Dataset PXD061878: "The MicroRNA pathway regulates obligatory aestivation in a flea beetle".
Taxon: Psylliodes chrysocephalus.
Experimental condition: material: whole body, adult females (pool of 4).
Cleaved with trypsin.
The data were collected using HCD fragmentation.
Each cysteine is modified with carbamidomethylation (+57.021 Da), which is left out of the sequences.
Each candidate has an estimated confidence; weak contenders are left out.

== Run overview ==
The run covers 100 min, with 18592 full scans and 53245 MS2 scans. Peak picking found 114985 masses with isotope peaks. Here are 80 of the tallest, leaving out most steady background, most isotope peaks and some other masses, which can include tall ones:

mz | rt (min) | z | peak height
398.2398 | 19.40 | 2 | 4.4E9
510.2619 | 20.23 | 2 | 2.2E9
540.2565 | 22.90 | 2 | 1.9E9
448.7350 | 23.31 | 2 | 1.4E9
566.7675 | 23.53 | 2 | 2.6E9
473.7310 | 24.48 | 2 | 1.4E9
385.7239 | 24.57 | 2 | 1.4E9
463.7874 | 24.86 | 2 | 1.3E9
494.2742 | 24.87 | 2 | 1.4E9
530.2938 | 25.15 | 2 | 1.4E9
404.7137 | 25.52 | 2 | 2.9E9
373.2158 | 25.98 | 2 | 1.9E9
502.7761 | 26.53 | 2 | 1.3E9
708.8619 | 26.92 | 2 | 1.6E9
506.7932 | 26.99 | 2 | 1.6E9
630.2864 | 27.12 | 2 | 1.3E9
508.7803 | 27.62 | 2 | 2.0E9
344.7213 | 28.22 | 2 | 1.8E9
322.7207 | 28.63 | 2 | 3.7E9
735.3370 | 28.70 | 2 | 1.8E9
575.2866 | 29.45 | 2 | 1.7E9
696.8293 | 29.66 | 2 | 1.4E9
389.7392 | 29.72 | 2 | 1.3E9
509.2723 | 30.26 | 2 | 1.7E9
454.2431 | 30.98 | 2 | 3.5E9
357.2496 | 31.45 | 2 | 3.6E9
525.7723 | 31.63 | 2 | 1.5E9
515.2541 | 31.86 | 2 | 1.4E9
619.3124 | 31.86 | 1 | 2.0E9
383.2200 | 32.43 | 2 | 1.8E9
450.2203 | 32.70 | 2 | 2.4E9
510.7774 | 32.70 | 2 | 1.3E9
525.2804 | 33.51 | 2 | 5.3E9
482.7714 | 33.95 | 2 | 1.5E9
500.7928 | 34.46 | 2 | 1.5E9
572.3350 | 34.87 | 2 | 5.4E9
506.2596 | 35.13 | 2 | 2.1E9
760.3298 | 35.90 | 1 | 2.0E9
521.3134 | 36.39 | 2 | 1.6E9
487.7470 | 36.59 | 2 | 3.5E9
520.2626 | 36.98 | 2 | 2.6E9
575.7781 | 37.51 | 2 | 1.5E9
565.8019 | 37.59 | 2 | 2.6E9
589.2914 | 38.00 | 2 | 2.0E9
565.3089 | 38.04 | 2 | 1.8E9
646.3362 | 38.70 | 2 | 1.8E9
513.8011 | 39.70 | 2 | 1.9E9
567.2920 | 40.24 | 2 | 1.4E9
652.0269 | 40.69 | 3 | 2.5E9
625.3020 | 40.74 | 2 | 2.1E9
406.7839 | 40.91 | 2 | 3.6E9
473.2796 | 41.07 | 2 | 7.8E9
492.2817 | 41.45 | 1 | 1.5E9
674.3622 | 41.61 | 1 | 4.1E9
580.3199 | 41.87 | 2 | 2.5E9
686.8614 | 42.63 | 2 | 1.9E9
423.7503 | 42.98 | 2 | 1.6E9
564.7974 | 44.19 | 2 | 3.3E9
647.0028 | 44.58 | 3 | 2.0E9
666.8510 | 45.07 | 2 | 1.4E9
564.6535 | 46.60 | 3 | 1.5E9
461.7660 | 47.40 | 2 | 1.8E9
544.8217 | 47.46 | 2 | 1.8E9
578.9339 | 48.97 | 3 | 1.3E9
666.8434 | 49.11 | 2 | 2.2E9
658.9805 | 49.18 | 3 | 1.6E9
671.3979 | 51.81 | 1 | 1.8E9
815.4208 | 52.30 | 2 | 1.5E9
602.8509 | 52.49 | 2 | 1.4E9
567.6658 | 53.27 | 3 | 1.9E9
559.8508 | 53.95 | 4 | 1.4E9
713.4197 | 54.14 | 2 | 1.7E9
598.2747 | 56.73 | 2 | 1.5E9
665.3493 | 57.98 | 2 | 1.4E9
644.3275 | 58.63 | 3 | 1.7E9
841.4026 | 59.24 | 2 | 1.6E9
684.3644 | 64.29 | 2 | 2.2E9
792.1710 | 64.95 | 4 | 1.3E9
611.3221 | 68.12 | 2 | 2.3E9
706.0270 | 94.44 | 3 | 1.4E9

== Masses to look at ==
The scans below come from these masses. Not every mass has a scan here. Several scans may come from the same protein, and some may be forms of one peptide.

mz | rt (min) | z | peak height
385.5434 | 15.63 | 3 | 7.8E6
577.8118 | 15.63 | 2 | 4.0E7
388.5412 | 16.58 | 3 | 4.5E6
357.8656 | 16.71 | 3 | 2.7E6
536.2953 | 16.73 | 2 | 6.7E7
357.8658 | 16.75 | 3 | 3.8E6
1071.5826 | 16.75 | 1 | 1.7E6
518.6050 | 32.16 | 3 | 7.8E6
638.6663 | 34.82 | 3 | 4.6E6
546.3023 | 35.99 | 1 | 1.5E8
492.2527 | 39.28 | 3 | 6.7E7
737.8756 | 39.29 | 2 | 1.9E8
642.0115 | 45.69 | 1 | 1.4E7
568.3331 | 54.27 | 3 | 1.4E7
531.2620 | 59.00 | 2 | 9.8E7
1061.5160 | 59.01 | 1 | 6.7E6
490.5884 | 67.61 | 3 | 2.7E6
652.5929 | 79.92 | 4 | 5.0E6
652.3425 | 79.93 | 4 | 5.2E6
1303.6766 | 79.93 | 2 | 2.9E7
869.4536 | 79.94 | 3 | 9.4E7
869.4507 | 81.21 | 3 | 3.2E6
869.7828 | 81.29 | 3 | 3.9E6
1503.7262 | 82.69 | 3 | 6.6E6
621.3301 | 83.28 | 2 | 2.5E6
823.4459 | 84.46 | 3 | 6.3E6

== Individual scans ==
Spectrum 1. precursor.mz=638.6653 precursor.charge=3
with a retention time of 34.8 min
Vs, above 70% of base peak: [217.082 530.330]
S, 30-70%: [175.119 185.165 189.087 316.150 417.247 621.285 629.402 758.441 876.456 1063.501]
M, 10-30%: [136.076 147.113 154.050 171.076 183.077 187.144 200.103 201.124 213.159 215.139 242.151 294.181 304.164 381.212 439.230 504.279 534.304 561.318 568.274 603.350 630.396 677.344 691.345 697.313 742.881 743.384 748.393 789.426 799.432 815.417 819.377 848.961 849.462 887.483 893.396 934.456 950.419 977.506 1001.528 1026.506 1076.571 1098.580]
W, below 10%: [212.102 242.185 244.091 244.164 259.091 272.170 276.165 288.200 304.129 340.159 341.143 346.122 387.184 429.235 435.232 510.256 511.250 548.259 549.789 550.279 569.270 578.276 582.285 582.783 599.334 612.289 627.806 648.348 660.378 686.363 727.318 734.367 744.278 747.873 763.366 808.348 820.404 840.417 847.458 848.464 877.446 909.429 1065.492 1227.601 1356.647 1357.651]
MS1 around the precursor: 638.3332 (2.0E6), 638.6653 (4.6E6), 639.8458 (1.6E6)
Ions assigned: y1 = 175.119; VI-CO internal = 185.165; a2 = 189.087; PN internal = 212.102; VI internal = 213.159; b2 = 217.082; IK internal = 242.185; NE internal = 244.091; EE internal = 259.091; y2 = 304.164; b3 = 316.150; EPN internal = 341.143; y3 = 417.247; b4 = 429.235; y7-H2O^2+ = 435.232; y4 = 530.330; y9^2+ = 549.789; b10-H2O^2+ = 569.270; b10^2+ = 578.276; y5 = 629.402; b6 = 686.363; y12-NH3^2+ = 734.367; y12^2+ = 742.881; y12^2+ isotope = 743.384; y6 = 758.441; y13^2+ = 799.432; b7 = 815.417; y14^2+ = 848.961; y14^2+ isotope = 849.462; y7 = 887.483; y8 = 1001.528; b9 = 1026.506; y9 = 1098.580; y10 = 1227.601; y11 = 1356.647; y11 isotope = 1357.651
Candidate peptides:
* SEVIKEEPNEEVLLER with an M+1 precursor, 0.99

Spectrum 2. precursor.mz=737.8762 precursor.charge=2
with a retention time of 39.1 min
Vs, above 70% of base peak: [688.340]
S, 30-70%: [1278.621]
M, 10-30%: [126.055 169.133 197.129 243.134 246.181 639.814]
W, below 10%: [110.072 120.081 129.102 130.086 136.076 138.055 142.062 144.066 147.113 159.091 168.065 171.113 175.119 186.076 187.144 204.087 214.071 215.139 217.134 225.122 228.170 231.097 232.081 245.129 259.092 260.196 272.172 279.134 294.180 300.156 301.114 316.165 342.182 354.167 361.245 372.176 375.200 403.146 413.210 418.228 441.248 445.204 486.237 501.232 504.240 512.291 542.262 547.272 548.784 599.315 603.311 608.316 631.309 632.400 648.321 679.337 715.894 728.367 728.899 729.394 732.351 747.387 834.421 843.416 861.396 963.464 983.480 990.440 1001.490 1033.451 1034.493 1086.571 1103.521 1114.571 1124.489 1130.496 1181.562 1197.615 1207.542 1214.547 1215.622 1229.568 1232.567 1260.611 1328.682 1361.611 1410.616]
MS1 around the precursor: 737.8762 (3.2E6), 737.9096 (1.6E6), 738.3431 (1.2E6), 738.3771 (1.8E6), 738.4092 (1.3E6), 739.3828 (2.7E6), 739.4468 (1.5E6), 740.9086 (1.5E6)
Ions assigned: imm(F) = 120.081; y1-H2O = 129.102; y1-NH3 = 130.086; y1 = 147.113; a2 = 169.133; b2 = 197.129; PF-CO internal = 217.134; y2-H2O = 228.170; TE internal = 231.097; PF internal = 245.129; y2 = 246.181; b3 = 294.180; PFA internal = 316.165; PPF internal = 342.182; TEGD internal = 403.146; y4 = 418.228; b4 = 441.248; b5 = 512.291; PPFAE internal = 542.262; y5 = 547.272; PFAESV internal = 631.309; y12^2+ = 639.814; y6 = 648.321; y13-H2O^2+ = 679.337; y13^2+ = 688.340; b7 = 728.367; y7 = 747.387; y8 = 834.421; y9 = 963.464; y10 = 1034.493; y11 = 1181.562; b12 = 1229.568; y12-H2O = 1260.611; y12 = 1278.621
Candidate peptides:
* VPPFAESVTEGDVK, 0.99

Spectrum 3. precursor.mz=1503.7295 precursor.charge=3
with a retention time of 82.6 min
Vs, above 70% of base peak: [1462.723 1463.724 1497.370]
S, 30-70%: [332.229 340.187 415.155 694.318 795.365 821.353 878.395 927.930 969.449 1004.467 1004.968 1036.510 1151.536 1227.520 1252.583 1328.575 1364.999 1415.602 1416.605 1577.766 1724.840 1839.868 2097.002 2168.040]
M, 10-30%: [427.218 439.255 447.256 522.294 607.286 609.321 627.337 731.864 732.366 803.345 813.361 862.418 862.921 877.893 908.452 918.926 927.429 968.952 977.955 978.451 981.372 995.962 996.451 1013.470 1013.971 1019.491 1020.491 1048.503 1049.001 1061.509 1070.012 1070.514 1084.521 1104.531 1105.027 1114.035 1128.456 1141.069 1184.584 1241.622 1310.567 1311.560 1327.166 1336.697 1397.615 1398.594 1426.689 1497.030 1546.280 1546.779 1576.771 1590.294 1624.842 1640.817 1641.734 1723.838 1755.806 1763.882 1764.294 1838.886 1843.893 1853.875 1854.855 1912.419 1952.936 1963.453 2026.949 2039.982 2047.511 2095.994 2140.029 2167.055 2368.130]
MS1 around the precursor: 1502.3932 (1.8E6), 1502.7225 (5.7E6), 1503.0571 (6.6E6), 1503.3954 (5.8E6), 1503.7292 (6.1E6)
Ions assigned: nothing assigned
Candidate peptides: no reliable match

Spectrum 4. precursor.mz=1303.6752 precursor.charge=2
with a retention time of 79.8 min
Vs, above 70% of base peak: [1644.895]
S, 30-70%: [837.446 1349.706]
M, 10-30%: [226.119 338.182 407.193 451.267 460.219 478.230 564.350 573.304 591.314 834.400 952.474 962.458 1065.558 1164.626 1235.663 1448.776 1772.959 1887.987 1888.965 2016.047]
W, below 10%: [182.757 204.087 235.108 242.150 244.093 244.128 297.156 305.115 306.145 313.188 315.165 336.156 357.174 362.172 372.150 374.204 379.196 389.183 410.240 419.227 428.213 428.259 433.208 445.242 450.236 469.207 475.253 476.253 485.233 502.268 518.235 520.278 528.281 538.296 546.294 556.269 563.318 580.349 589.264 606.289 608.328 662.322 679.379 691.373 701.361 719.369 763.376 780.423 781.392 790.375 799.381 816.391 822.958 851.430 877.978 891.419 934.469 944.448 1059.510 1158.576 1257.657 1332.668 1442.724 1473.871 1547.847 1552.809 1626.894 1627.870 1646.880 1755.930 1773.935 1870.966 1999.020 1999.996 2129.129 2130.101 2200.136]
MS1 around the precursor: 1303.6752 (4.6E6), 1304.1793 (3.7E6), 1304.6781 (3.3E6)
Ions assigned: b3-H2O = 226.119; AY internal = 235.108; LQ internal = 242.150; QD internal = 244.093; b3 = 244.128; AYA internal = 306.145; ALQ internal = 313.188; TAY internal = 336.156; y2 = 338.182; LQD internal = 357.174; QDQ internal = 372.150; a4 = 379.196; b4-H2O = 389.183; b4 = 407.193; PVVN internal = 410.240; AYAL internal = 419.227; ALQD internal = 428.213; a5 = 450.236; y3 = 451.267; b5-H2O = 460.219; QDQP internal = 469.207; YALQ internal = 476.253; b5 = 478.230; LQDQ internal = 485.233; a6 = 563.318; y4 = 564.350; b6-H2O = 573.304; PVVNAV internal = 580.349; b6 = 591.314; y5 = 679.379; a7 = 691.373; b7-H2O = 701.361; b7 = 719.369; y6 = 780.423; b8-H2O = 816.391; y15^2+ = 822.958; b8 = 834.400; y7 = 837.446; y16-H2O^2+ = 877.978; y8-H2O = 934.469; b9-H2O = 944.448; y8 = 952.474; b9 = 962.458; b10 = 1059.510; y9 = 1065.558; b11 = 1158.576; y10 = 1164.626; y11 = 1235.663; b12 = 1257.657; y12-NH3 = 1332.668; y12 = 1349.706; b14 = 1442.724; y13 = 1448.776; y14 = 1547.847; y15-H2O = 1626.894; y15-NH3 = 1627.870; y15 = 1644.895; y16-NH3 = 1755.930; y16 = 1772.959; y17-NH3 = 1870.966; y17 = 1887.987; y18-NH3 = 1999.020; y18 = 2016.047; y19 = 2129.129
Candidate peptides:
* ATAYALQDQPVVNAVIDGTDILYR, 0.99

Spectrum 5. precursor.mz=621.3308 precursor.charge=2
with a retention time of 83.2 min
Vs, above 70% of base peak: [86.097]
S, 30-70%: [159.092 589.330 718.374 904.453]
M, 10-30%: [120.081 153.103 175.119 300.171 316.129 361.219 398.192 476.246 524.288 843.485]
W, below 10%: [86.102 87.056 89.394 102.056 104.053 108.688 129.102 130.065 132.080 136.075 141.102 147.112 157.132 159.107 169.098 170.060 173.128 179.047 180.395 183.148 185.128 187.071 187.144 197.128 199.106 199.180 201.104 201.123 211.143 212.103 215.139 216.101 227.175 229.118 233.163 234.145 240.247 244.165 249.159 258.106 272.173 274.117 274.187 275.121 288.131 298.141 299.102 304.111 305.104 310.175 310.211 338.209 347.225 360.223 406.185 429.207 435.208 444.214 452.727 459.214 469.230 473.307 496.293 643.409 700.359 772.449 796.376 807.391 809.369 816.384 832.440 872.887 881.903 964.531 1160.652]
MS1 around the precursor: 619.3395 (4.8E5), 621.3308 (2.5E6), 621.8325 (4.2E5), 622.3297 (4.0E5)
Ions assigned: imm(L/I) = 86.097; imm(E) = 102.056; imm(W) = 159.092; y1 = 175.119; a2 = 197.128; II-CO internal = 199.180; LD-CO internal = 201.123; II internal = 227.175; LD internal = 229.118; y2 = 274.187; IW internal = 300.171; a3 = 310.211; WE internal = 316.129; b3 = 338.209; y3 = 361.219; y7-NH3^2+ = 444.214; y7^2+ = 452.727; y4 = 476.246; a4 = 496.293; b4 = 524.288; y5 = 589.330; y6-H2O = 700.359; y6 = 718.374; y7 = 904.453
Candidate peptides:
* [Gln->pyro-Glu]-QIIWELDSVR, 0.99

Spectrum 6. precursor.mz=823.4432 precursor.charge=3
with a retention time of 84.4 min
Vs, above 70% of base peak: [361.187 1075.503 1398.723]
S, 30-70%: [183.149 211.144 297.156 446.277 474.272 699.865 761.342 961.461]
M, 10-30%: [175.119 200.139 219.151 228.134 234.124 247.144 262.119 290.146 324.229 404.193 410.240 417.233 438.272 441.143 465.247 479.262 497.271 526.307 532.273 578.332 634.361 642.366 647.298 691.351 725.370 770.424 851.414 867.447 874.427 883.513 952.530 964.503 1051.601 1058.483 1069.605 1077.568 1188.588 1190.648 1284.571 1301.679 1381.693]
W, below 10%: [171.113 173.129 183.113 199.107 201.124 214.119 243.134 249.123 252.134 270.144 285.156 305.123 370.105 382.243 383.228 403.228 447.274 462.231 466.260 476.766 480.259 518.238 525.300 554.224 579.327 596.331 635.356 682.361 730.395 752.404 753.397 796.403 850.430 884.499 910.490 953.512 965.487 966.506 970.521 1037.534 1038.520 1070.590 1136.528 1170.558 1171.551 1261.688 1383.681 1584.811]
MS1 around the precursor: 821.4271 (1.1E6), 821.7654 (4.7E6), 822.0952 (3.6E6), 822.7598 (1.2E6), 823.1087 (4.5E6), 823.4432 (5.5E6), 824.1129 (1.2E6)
Ions assigned: nothing assigned
Candidate peptides: unidentified

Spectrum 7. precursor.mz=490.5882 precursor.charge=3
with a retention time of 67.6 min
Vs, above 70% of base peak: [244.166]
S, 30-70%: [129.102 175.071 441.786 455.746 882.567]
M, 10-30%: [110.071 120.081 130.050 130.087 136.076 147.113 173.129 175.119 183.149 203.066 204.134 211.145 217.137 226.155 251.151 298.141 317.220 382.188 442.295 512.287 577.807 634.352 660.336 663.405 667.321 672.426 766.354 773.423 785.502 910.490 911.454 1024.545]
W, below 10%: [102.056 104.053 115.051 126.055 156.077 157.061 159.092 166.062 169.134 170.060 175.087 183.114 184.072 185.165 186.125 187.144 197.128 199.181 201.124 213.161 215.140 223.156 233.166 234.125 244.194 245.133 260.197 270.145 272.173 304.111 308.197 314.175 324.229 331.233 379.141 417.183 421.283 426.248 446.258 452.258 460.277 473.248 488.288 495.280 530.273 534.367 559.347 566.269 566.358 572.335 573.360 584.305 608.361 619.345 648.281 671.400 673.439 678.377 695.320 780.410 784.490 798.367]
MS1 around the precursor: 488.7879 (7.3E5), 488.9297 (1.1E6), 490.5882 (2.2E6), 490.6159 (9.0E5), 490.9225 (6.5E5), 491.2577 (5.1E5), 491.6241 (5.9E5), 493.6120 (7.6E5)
Ions assigned: imm(M) = 104.053; imm(H) = 110.071; y1-H2O = 129.102; y1-NH3 = 130.087; y1 = 147.113; a2 = 175.071; b2 = 203.066; y2-H2O = 226.155; y2 = 244.166; b3-H2O = 298.141; MLH internal = 382.188; LGDM internal = 417.183; y8^2+ = 455.746; y4 = 488.288; y9^2+ = 512.287; y10^2+ = 577.807; y11^2+ = 634.352; y6 = 660.336; y7 = 773.423; y8 = 910.490
Candidate peptides:
* DSLMLHLGDMIPK, 0.99

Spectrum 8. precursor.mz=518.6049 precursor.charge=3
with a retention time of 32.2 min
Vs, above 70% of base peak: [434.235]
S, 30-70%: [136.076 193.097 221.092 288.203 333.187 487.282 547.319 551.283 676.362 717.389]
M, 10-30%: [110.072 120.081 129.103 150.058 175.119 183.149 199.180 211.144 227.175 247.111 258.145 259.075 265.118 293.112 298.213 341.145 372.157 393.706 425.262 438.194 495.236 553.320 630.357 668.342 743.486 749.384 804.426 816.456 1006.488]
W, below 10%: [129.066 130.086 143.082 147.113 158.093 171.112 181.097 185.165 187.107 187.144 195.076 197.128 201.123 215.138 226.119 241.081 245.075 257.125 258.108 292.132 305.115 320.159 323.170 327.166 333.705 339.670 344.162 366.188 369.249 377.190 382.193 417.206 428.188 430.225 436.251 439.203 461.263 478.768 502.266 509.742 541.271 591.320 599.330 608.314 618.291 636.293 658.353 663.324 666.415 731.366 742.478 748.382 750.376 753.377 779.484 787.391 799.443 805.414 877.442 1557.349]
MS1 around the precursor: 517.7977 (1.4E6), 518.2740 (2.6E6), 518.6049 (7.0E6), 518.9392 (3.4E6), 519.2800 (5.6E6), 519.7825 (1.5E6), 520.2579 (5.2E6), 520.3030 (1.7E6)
Ions assigned: y1-NH3 = 158.093; y1 = 175.119; a2 = 183.149; b2 = 211.144; PPQ internal = 323.170; PTQ internal = 327.166; y3 = 333.187; PQD internal = 341.145; y7-H2O^2+ = 393.706; y4-NH3 = 417.206; y4 = 434.235; b4 = 436.251; y5 = 547.319; b5 = 551.283; y6-H2O = 658.353; y12-NH3^2+ = 663.324; y6 = 676.362; b7-H2O = 731.366; b7 = 749.384; y7-NH3 = 787.391; y7 = 804.426; b8 = 877.442; b9 = 1006.488
Candidate peptides:
* LPPQDPTQEITGTR with an M+1 precursor, 0.99

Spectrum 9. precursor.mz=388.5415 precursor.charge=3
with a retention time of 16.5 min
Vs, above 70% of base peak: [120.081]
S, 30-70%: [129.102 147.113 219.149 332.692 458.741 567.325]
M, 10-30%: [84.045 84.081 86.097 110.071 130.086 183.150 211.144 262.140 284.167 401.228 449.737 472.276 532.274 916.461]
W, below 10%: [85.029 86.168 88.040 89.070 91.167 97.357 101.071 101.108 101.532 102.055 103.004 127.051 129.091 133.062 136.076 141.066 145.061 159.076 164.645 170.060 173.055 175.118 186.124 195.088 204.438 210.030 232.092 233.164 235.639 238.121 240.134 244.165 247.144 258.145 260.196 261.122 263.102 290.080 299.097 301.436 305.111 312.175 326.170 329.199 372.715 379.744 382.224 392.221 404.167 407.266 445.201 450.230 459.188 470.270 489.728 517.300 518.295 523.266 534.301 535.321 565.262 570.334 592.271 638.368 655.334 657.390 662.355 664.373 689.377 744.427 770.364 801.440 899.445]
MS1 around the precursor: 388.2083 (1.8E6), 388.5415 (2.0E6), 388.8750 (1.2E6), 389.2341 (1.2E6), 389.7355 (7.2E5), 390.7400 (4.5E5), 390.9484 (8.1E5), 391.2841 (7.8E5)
Ions assigned: imm(E-H2O) = 84.045; imm(K-NH3) = 84.081; imm(L/I) = 86.097; imm(Q) = 101.071; a1 = 101.108; imm(E) = 102.055; imm(F) = 120.081; y1-H2O = 129.102; y1-NH3 = 130.086; y1 = 147.113; b2-H2O = 240.134; b2 = 258.145; y2 = 260.196; y5^2+ = 332.692; y3 = 407.266; y4-NH3 = 518.295; y4 = 535.321; y5 = 664.373
Candidate peptides:
* KENQEQFLK, 0.80
* something else, 0.20

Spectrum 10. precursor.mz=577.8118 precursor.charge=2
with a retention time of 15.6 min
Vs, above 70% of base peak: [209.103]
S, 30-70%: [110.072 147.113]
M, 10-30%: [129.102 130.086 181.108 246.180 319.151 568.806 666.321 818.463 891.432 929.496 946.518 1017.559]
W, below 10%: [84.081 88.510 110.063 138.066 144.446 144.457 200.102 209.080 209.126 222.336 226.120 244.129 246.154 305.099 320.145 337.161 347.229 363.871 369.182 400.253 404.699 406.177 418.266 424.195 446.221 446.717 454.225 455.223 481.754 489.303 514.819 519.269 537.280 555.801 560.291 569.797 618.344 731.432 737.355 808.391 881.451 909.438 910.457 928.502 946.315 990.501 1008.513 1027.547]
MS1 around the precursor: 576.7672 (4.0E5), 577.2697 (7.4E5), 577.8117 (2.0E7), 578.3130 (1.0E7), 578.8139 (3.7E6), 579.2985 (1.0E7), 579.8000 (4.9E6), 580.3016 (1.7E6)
Ions assigned: imm(K-NH3) = 84.081; imm(H) = 110.072; y1-H2O = 129.102; y1-NH3 = 130.086; y1 = 147.113; a2 = 181.108; AQ internal = 200.102; b2 = 209.103; AAT-H2O internal = 226.120; AAT internal = 244.129; y2 = 246.180; b3-H2O = 319.151; b3 = 337.161; y3 = 347.229; b7^2+ = 369.182; y4-H2O = 400.253; b8^2+ = 404.699; b4-H2O = 406.177; y4 = 418.266; b4 = 424.195; b9-H2O^2+ = 446.221; b9-NH3^2+ = 446.717; b9^2+ = 455.223; y5 = 489.303; b5-H2O = 519.269; b5 = 537.280; parent-H2O^2+ = 568.806; y6 = 618.344; b6 = 666.321; y7 = 731.432; b7 = 737.355; b8 = 808.391; y8 = 818.463; a9 = 881.451; b9-H2O = 891.432; b9 = 909.438; y9-H2O = 928.502; y9-NH3 = 929.496; y9 = 946.518; b10-H2O = 990.501; b10 = 1008.513; y10 = 1017.559
Candidate peptides:
* HAQSLEAATVK, 0.99

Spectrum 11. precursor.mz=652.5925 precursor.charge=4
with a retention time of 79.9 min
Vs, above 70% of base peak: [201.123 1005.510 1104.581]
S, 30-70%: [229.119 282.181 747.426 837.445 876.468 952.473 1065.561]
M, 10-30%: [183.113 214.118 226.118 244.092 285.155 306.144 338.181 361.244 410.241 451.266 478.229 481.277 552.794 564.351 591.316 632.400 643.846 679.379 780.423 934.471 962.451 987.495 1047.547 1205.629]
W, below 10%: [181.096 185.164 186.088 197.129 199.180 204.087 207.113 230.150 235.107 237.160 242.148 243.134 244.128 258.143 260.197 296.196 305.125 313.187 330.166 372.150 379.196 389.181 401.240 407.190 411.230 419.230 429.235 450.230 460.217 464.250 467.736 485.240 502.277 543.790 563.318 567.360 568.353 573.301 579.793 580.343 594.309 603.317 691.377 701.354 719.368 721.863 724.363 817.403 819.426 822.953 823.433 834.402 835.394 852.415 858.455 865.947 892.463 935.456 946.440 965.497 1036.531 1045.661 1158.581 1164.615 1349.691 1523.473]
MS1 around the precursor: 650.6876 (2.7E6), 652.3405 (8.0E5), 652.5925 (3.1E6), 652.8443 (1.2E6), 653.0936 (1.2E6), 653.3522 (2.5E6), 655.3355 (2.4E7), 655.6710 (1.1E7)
Ions assigned: b3-H2O = 226.118; b3 = 244.128; VNA internal = 285.155; PVV internal = 296.196; AYA internal = 306.144; ALQ internal = 313.187; TDI internal = 330.166; y2 = 338.181; QDQ internal = 372.150; a4 = 379.196; b4-H2O = 389.181; b4 = 407.190; PVVN internal = 410.241; y7^2+ = 419.230; y3 = 451.266; b5-H2O = 460.217; y8-H2O^2+ = 467.736; b5 = 478.229; PVVNA internal = 481.277; a6 = 563.318; y4 = 564.351; b6-H2O = 573.301; PVVNAV internal = 580.343; b6 = 591.316; y5 = 679.379; a7 = 691.377; b7-H2O = 701.354; b7 = 719.368; y6 = 780.423; y7-H2O = 819.426; y15^2+ = 822.953; b8 = 834.402; y7 = 837.445; y8-H2O = 934.471; y8-NH3 = 935.456; y8 = 952.473; b9 = 962.451; y9-H2O = 1047.547; y9 = 1065.561; b11 = 1158.581; y10 = 1164.615; y12 = 1349.691
Candidate peptides:
* ATAYALQDQPVVNAVIDGTDILYR with an M+1 precursor, 0.99

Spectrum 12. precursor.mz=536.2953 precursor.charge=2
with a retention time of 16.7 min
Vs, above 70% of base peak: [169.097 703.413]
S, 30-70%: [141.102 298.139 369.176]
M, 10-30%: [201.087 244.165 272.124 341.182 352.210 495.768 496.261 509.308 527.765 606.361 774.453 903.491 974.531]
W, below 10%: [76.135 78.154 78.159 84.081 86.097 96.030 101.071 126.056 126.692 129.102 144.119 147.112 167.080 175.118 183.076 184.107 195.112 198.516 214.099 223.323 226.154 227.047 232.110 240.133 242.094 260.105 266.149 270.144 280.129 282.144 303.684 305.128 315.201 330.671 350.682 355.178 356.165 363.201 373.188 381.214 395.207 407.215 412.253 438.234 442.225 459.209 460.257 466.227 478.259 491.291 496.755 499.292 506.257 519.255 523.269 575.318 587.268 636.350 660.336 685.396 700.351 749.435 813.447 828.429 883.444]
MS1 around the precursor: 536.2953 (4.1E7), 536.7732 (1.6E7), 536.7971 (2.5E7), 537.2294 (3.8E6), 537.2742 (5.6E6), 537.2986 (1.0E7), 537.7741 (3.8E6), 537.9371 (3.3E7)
Ions assigned: imm(K-NH3) = 84.081; y1-H2O = 129.102; a2 = 141.102; y1 = 147.112; b2 = 169.097; AE-H2O internal = 183.076; PP internal = 195.112; AE internal = 201.087; y2-H2O = 226.154; y2 = 244.165; APP internal = 266.149; a3 = 270.144; AEA internal = 272.124; b3-H2O = 280.129; b3 = 298.139; y6^2+ = 303.684; y3 = 315.201; a4 = 341.182; y7^2+ = 352.210; APPP internal = 363.201; b4 = 369.176; y4 = 412.253; a5 = 438.234; PPPPA internal = 460.257; b5 = 466.227; y5 = 509.308; y6 = 606.361; b7 = 660.336; y7 = 703.413; y8 = 774.453; b9 = 828.429; y9 = 903.491; y10 = 974.531
Candidate peptides:
* PAEAPPPPAPK, 0.99

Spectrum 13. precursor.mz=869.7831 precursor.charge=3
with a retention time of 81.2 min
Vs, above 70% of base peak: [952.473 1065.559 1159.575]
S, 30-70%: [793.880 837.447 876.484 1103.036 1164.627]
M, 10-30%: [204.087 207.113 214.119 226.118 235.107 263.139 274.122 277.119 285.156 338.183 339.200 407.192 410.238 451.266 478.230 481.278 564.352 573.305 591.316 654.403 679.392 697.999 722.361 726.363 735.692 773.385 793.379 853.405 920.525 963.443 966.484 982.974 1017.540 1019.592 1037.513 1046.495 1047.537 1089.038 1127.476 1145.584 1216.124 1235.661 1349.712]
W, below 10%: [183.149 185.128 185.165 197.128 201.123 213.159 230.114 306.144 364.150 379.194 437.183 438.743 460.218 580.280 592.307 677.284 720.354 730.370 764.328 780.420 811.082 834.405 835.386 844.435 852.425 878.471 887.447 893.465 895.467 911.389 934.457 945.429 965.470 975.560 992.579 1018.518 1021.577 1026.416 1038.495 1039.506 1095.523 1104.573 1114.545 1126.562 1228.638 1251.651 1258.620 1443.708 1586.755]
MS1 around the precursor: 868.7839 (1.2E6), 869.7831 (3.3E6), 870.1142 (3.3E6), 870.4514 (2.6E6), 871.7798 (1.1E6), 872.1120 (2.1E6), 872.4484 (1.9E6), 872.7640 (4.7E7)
Relative to scan 4, the neutral mass is about 0.99 Da heavier. Recurring here: that scan's y4, y6, y7, y8, y9, y10, y11 and y12. Moved by the same mass: that scan's b7 to 720.354, b8 to 835.386, b9 to 963.443, b11 to 1159.575, b14 to 1443.708.
Ions assigned: AL internal = 185.128; VI-CO internal = 185.165; PV internal = 197.128; AY-CO internal = 207.113; VI internal = 213.159; VN internal = 214.119; b3-H2O = 226.118; AY internal = 235.107; VNA internal = 285.156; AYA internal = 306.144; y2 = 338.183; b4 = 407.192; PVVN internal = 410.238; y3 = 451.266; b5-H2O = 460.218; b5 = 478.230; PVVNA internal = 481.278; y4 = 564.352; b6-H2O = 573.305; b6 = 591.316; b7 = 720.354; y6 = 780.420; b8 = 835.386; y7 = 837.447; y16-NH3^2+ = 878.471; y8-H2O = 934.457; b9-H2O = 945.429; y8 = 952.473; b9 = 963.443; y9-H2O = 1047.537; y9 = 1065.559; b11 = 1159.575; y10 = 1164.627; y11 = 1235.661; b12 = 1258.620; y12 = 1349.712; b14 = 1443.708
Candidate peptides:
* ATAYALQ[Deamidated]DQPVVNAVIDGTDILYR, 0.85
* ATAYALQDQ[Deamidated]PVVNAVIDGTDILYR, 0.10
These differ only in where the modification sits.

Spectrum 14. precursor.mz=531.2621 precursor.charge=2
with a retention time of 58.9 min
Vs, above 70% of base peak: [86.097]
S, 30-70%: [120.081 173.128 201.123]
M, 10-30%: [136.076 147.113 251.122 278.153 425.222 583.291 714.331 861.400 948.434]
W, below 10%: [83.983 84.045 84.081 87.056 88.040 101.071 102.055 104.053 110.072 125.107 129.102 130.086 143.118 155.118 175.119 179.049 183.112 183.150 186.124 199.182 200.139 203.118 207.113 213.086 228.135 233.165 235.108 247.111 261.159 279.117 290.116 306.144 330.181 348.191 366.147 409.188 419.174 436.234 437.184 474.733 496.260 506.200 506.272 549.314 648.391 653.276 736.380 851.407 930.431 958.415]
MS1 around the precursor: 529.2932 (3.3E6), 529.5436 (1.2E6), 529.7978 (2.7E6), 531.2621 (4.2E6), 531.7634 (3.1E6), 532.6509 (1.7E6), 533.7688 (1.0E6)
Ions assigned: imm(K-NH3) = 84.081; imm(L/I) = 86.097; imm(M) = 104.053; imm(F) = 120.081; y1-H2O = 129.102; y1-NH3 = 130.086; y1 = 147.113; a2 = 173.128; b2-H2O = 183.112; b2 = 201.123; SF-CO internal = 207.113; SF internal = 235.108; FM-CO internal = 251.122; y2 = 278.153; FM internal = 279.117; MSA internal = 290.116; SAF internal = 306.144; b3-H2O = 330.181; b3 = 348.191; SFM internal = 366.147; y3 = 425.222; FMSA internal = 437.184; y4 = 496.260; y5 = 583.291; y6 = 714.331; y7 = 861.400; y8 = 948.434
Candidate peptides:
* LSFMSAFMK, 0.99

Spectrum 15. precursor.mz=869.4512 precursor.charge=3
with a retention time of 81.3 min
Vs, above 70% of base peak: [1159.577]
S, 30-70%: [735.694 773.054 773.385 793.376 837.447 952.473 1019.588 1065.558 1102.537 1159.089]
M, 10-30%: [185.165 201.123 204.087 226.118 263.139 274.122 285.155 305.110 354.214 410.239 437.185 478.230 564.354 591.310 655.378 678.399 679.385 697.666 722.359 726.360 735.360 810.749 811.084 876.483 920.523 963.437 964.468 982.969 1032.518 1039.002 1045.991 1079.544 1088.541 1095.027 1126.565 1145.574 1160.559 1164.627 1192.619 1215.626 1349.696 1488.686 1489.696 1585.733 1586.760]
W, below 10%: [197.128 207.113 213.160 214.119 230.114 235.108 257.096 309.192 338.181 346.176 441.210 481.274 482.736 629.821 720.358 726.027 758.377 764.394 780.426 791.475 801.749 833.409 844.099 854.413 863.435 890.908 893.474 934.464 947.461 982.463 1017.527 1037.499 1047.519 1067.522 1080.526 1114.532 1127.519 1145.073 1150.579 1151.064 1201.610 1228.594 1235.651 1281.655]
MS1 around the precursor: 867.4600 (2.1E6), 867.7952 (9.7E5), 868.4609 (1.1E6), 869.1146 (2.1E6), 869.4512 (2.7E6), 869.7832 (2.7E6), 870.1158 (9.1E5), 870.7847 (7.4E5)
Same neutral mass as scan 4, in a different charge state, but 2 min later. The peaks in common include that scan's y5, y6, y7, y8, y9, y10, y11 and y12.
Ions assigned: b3-H2O = 226.118; y2 = 338.181; b5 = 478.230; y4 = 564.354; b6 = 591.310; y5 = 679.385; y6 = 780.426; y7 = 837.447; y8-H2O = 934.464; y8 = 952.473; y9 = 1065.558; y10 = 1164.627; y11 = 1235.651; y12 = 1349.696
Candidate peptides:
* ATAYALQDQPVVNAVIDGTDILYR, 0.99

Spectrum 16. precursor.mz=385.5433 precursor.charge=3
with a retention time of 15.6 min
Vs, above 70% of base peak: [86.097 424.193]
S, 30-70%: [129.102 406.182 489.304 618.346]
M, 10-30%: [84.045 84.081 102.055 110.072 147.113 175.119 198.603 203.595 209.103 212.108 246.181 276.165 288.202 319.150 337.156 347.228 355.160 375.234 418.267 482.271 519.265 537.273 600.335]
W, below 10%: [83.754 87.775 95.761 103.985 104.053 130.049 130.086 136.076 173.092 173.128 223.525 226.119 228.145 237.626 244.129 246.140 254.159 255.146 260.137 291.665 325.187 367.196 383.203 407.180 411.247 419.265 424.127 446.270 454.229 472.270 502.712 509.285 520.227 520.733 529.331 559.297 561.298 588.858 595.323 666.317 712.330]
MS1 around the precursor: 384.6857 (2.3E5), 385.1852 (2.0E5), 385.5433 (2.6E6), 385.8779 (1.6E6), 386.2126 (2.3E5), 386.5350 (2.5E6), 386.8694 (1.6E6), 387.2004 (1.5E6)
Same neutral mass as scan 10, at another charge and at about the same time. Shared peaks include scan 10's b5, b6, y1, y2, y3, y4, y5 and y6.
Ions assigned: imm(E-H2O) = 84.045; imm(K-NH3) = 84.081; imm(L/I) = 86.097; imm(E) = 102.055; imm(H) = 110.072; y1-H2O = 129.102; y1-NH3 = 130.086; y1 = 147.113; AT internal = 173.092; b4-H2O^2+ = 203.595; b2 = 209.103; AAT-H2O internal = 226.119; AAT internal = 244.129; y2 = 246.181; b5-H2O^2+ = 260.137; b3-H2O = 319.150; b3 = 337.156; y3 = 347.228; b4-H2O = 406.182; y4 = 418.267; b4 = 424.193; y5-NH3 = 472.270; y5 = 489.304; y10^2+ = 509.285; b5-H2O = 519.265; b5 = 537.273; y6-H2O = 600.335; y6 = 618.346; b6 = 666.317
Candidate peptides:
* HAQSLEAATVK, 0.99
Further peaks fit a co-eluting peptide: RPEVDDAVTR/3 at m/z 386.53, with y1 = 175.119; b2 = 254.159; y2 = 276.165; y3 = 375.234; b3 = 383.203; y4 = 446.270; b4 = 482.271; y5 = 561.298; b6 = 712.330

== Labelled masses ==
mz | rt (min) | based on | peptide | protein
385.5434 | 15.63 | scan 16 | HAQSLEAATVK | Dihydrolipoyllysine-residue succinyltransferase component of 2-oxoglutarate dehydrogenase complex, mitochondrial (A0A9P0DBL7)
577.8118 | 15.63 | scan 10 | HAQSLEAATVK | Dihydrolipoyllysine-residue succinyltransferase component of 2-oxoglutarate dehydrogenase complex, mitochondrial (A0A9P0DBL7)
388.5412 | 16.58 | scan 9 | KENQEQFLK (uncertain) | Dihydrolipoyllysine-residue succinyltransferase component of 2-oxoglutarate dehydrogenase complex, mitochondrial (A0A9P0DBL7), if the peptide is right
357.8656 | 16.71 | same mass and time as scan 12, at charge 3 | PAEAPPPPAPK | Dihydrolipoyllysine-residue succinyltransferase component of 2-oxoglutarate dehydrogenase complex, mitochondrial (A0A9P0DBL7)
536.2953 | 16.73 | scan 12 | PAEAPPPPAPK | Dihydrolipoyllysine-residue succinyltransferase component of 2-oxoglutarate dehydrogenase complex, mitochondrial (A0A9P0DBL7)
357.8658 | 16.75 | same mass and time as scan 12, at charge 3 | PAEAPPPPAPK | Dihydrolipoyllysine-residue succinyltransferase component of 2-oxoglutarate dehydrogenase complex, mitochondrial (A0A9P0DBL7)
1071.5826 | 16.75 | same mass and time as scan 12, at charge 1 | PAEAPPPPAPK | Dihydrolipoyllysine-residue succinyltransferase component of 2-oxoglutarate dehydrogenase complex, mitochondrial (A0A9P0DBL7)
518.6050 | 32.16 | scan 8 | LPPQDPTQEITGTR with an M+1 precursor | Dihydrolipoyllysine-residue succinyltransferase component of 2-oxoglutarate dehydrogenase complex, mitochondrial (A0A9P0DBL7)
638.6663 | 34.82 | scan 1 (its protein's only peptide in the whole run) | SEVIKEEPNEEVLLER with an M+1 precursor | 26S proteasome non-ATPase regulatory subunit 4 (A0A9P0CSQ2) (rests on one peptide)
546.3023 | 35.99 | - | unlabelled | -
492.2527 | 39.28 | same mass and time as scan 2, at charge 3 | VPPFAESVTEGDVK | Dihydrolipoyllysine-residue succinyltransferase component of 2-oxoglutarate dehydrogenase complex, mitochondrial (A0A9P0DBL7)
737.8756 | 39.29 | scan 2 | VPPFAESVTEGDVK | Dihydrolipoyllysine-residue succinyltransferase component of 2-oxoglutarate dehydrogenase complex, mitochondrial (A0A9P0DBL7)
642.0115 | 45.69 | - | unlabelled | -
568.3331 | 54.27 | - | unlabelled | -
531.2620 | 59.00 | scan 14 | LSFMSAFMK | Dihydrolipoyllysine-residue succinyltransferase component of 2-oxoglutarate dehydrogenase complex, mitochondrial (A0A9P0DBL7)
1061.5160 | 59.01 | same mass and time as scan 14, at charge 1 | LSFMSAFMK | Dihydrolipoyllysine-residue succinyltransferase component of 2-oxoglutarate dehydrogenase complex, mitochondrial (A0A9P0DBL7)
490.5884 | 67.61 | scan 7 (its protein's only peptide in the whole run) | DSLMLHLGDMIPK | Signal recognition particle 19 kDa protein (A0A9P0GEE2) (rests on one peptide)
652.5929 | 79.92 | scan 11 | ATAYALQDQPVVNAVIDGTDILYR with an M+1 precursor | Dihydrolipoyllysine-residue succinyltransferase component of 2-oxoglutarate dehydrogenase complex, mitochondrial (A0A9P0DBL7)
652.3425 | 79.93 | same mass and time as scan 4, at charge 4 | ATAYALQDQPVVNAVIDGTDILYR | Dihydrolipoyllysine-residue succinyltransferase component of 2-oxoglutarate dehydrogenase complex, mitochondrial (A0A9P0DBL7)
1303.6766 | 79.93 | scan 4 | ATAYALQDQPVVNAVIDGTDILYR | Dihydrolipoyllysine-residue succinyltransferase component of 2-oxoglutarate dehydrogenase complex, mitochondrial (A0A9P0DBL7)
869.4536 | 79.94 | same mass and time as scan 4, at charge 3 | ATAYALQDQPVVNAVIDGTDILYR | Dihydrolipoyllysine-residue succinyltransferase component of 2-oxoglutarate dehydrogenase complex, mitochondrial (A0A9P0DBL7)
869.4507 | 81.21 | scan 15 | ATAYALQDQPVVNAVIDGTDILYR | Dihydrolipoyllysine-residue succinyltransferase component of 2-oxoglutarate dehydrogenase complex, mitochondrial (A0A9P0DBL7)
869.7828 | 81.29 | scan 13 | ATAYALQ[Deamidated]DQPVVNAVIDGTDILYR (site uncertain) | Dihydrolipoyllysine-residue succinyltransferase component of 2-oxoglutarate dehydrogenase complex, mitochondrial (A0A9P0DBL7)
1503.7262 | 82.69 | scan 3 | unlabelled | -
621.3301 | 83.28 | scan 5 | [Gln->pyro-Glu]-QIIWELDSVR | Tryptophan 2,3-dioxygenase (A0A9P0GBP3)
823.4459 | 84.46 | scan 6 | unlabelled | -

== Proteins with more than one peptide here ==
- Scans 2, 4, 8, 10, 11, 12, 13, 14, 15 and 16: 6 peptides of Dihydrolipoyllysine-residue succinyltransferase component of 2-oxoglutarate dehydrogenase complex, mitochondrial (PSYICH_LOCUS15619, A0A9P0DBL7). These scans cover residues 85-98, 167-177, 224-248 and 306-338 of its 479 residues. Scan 9 may belong here too.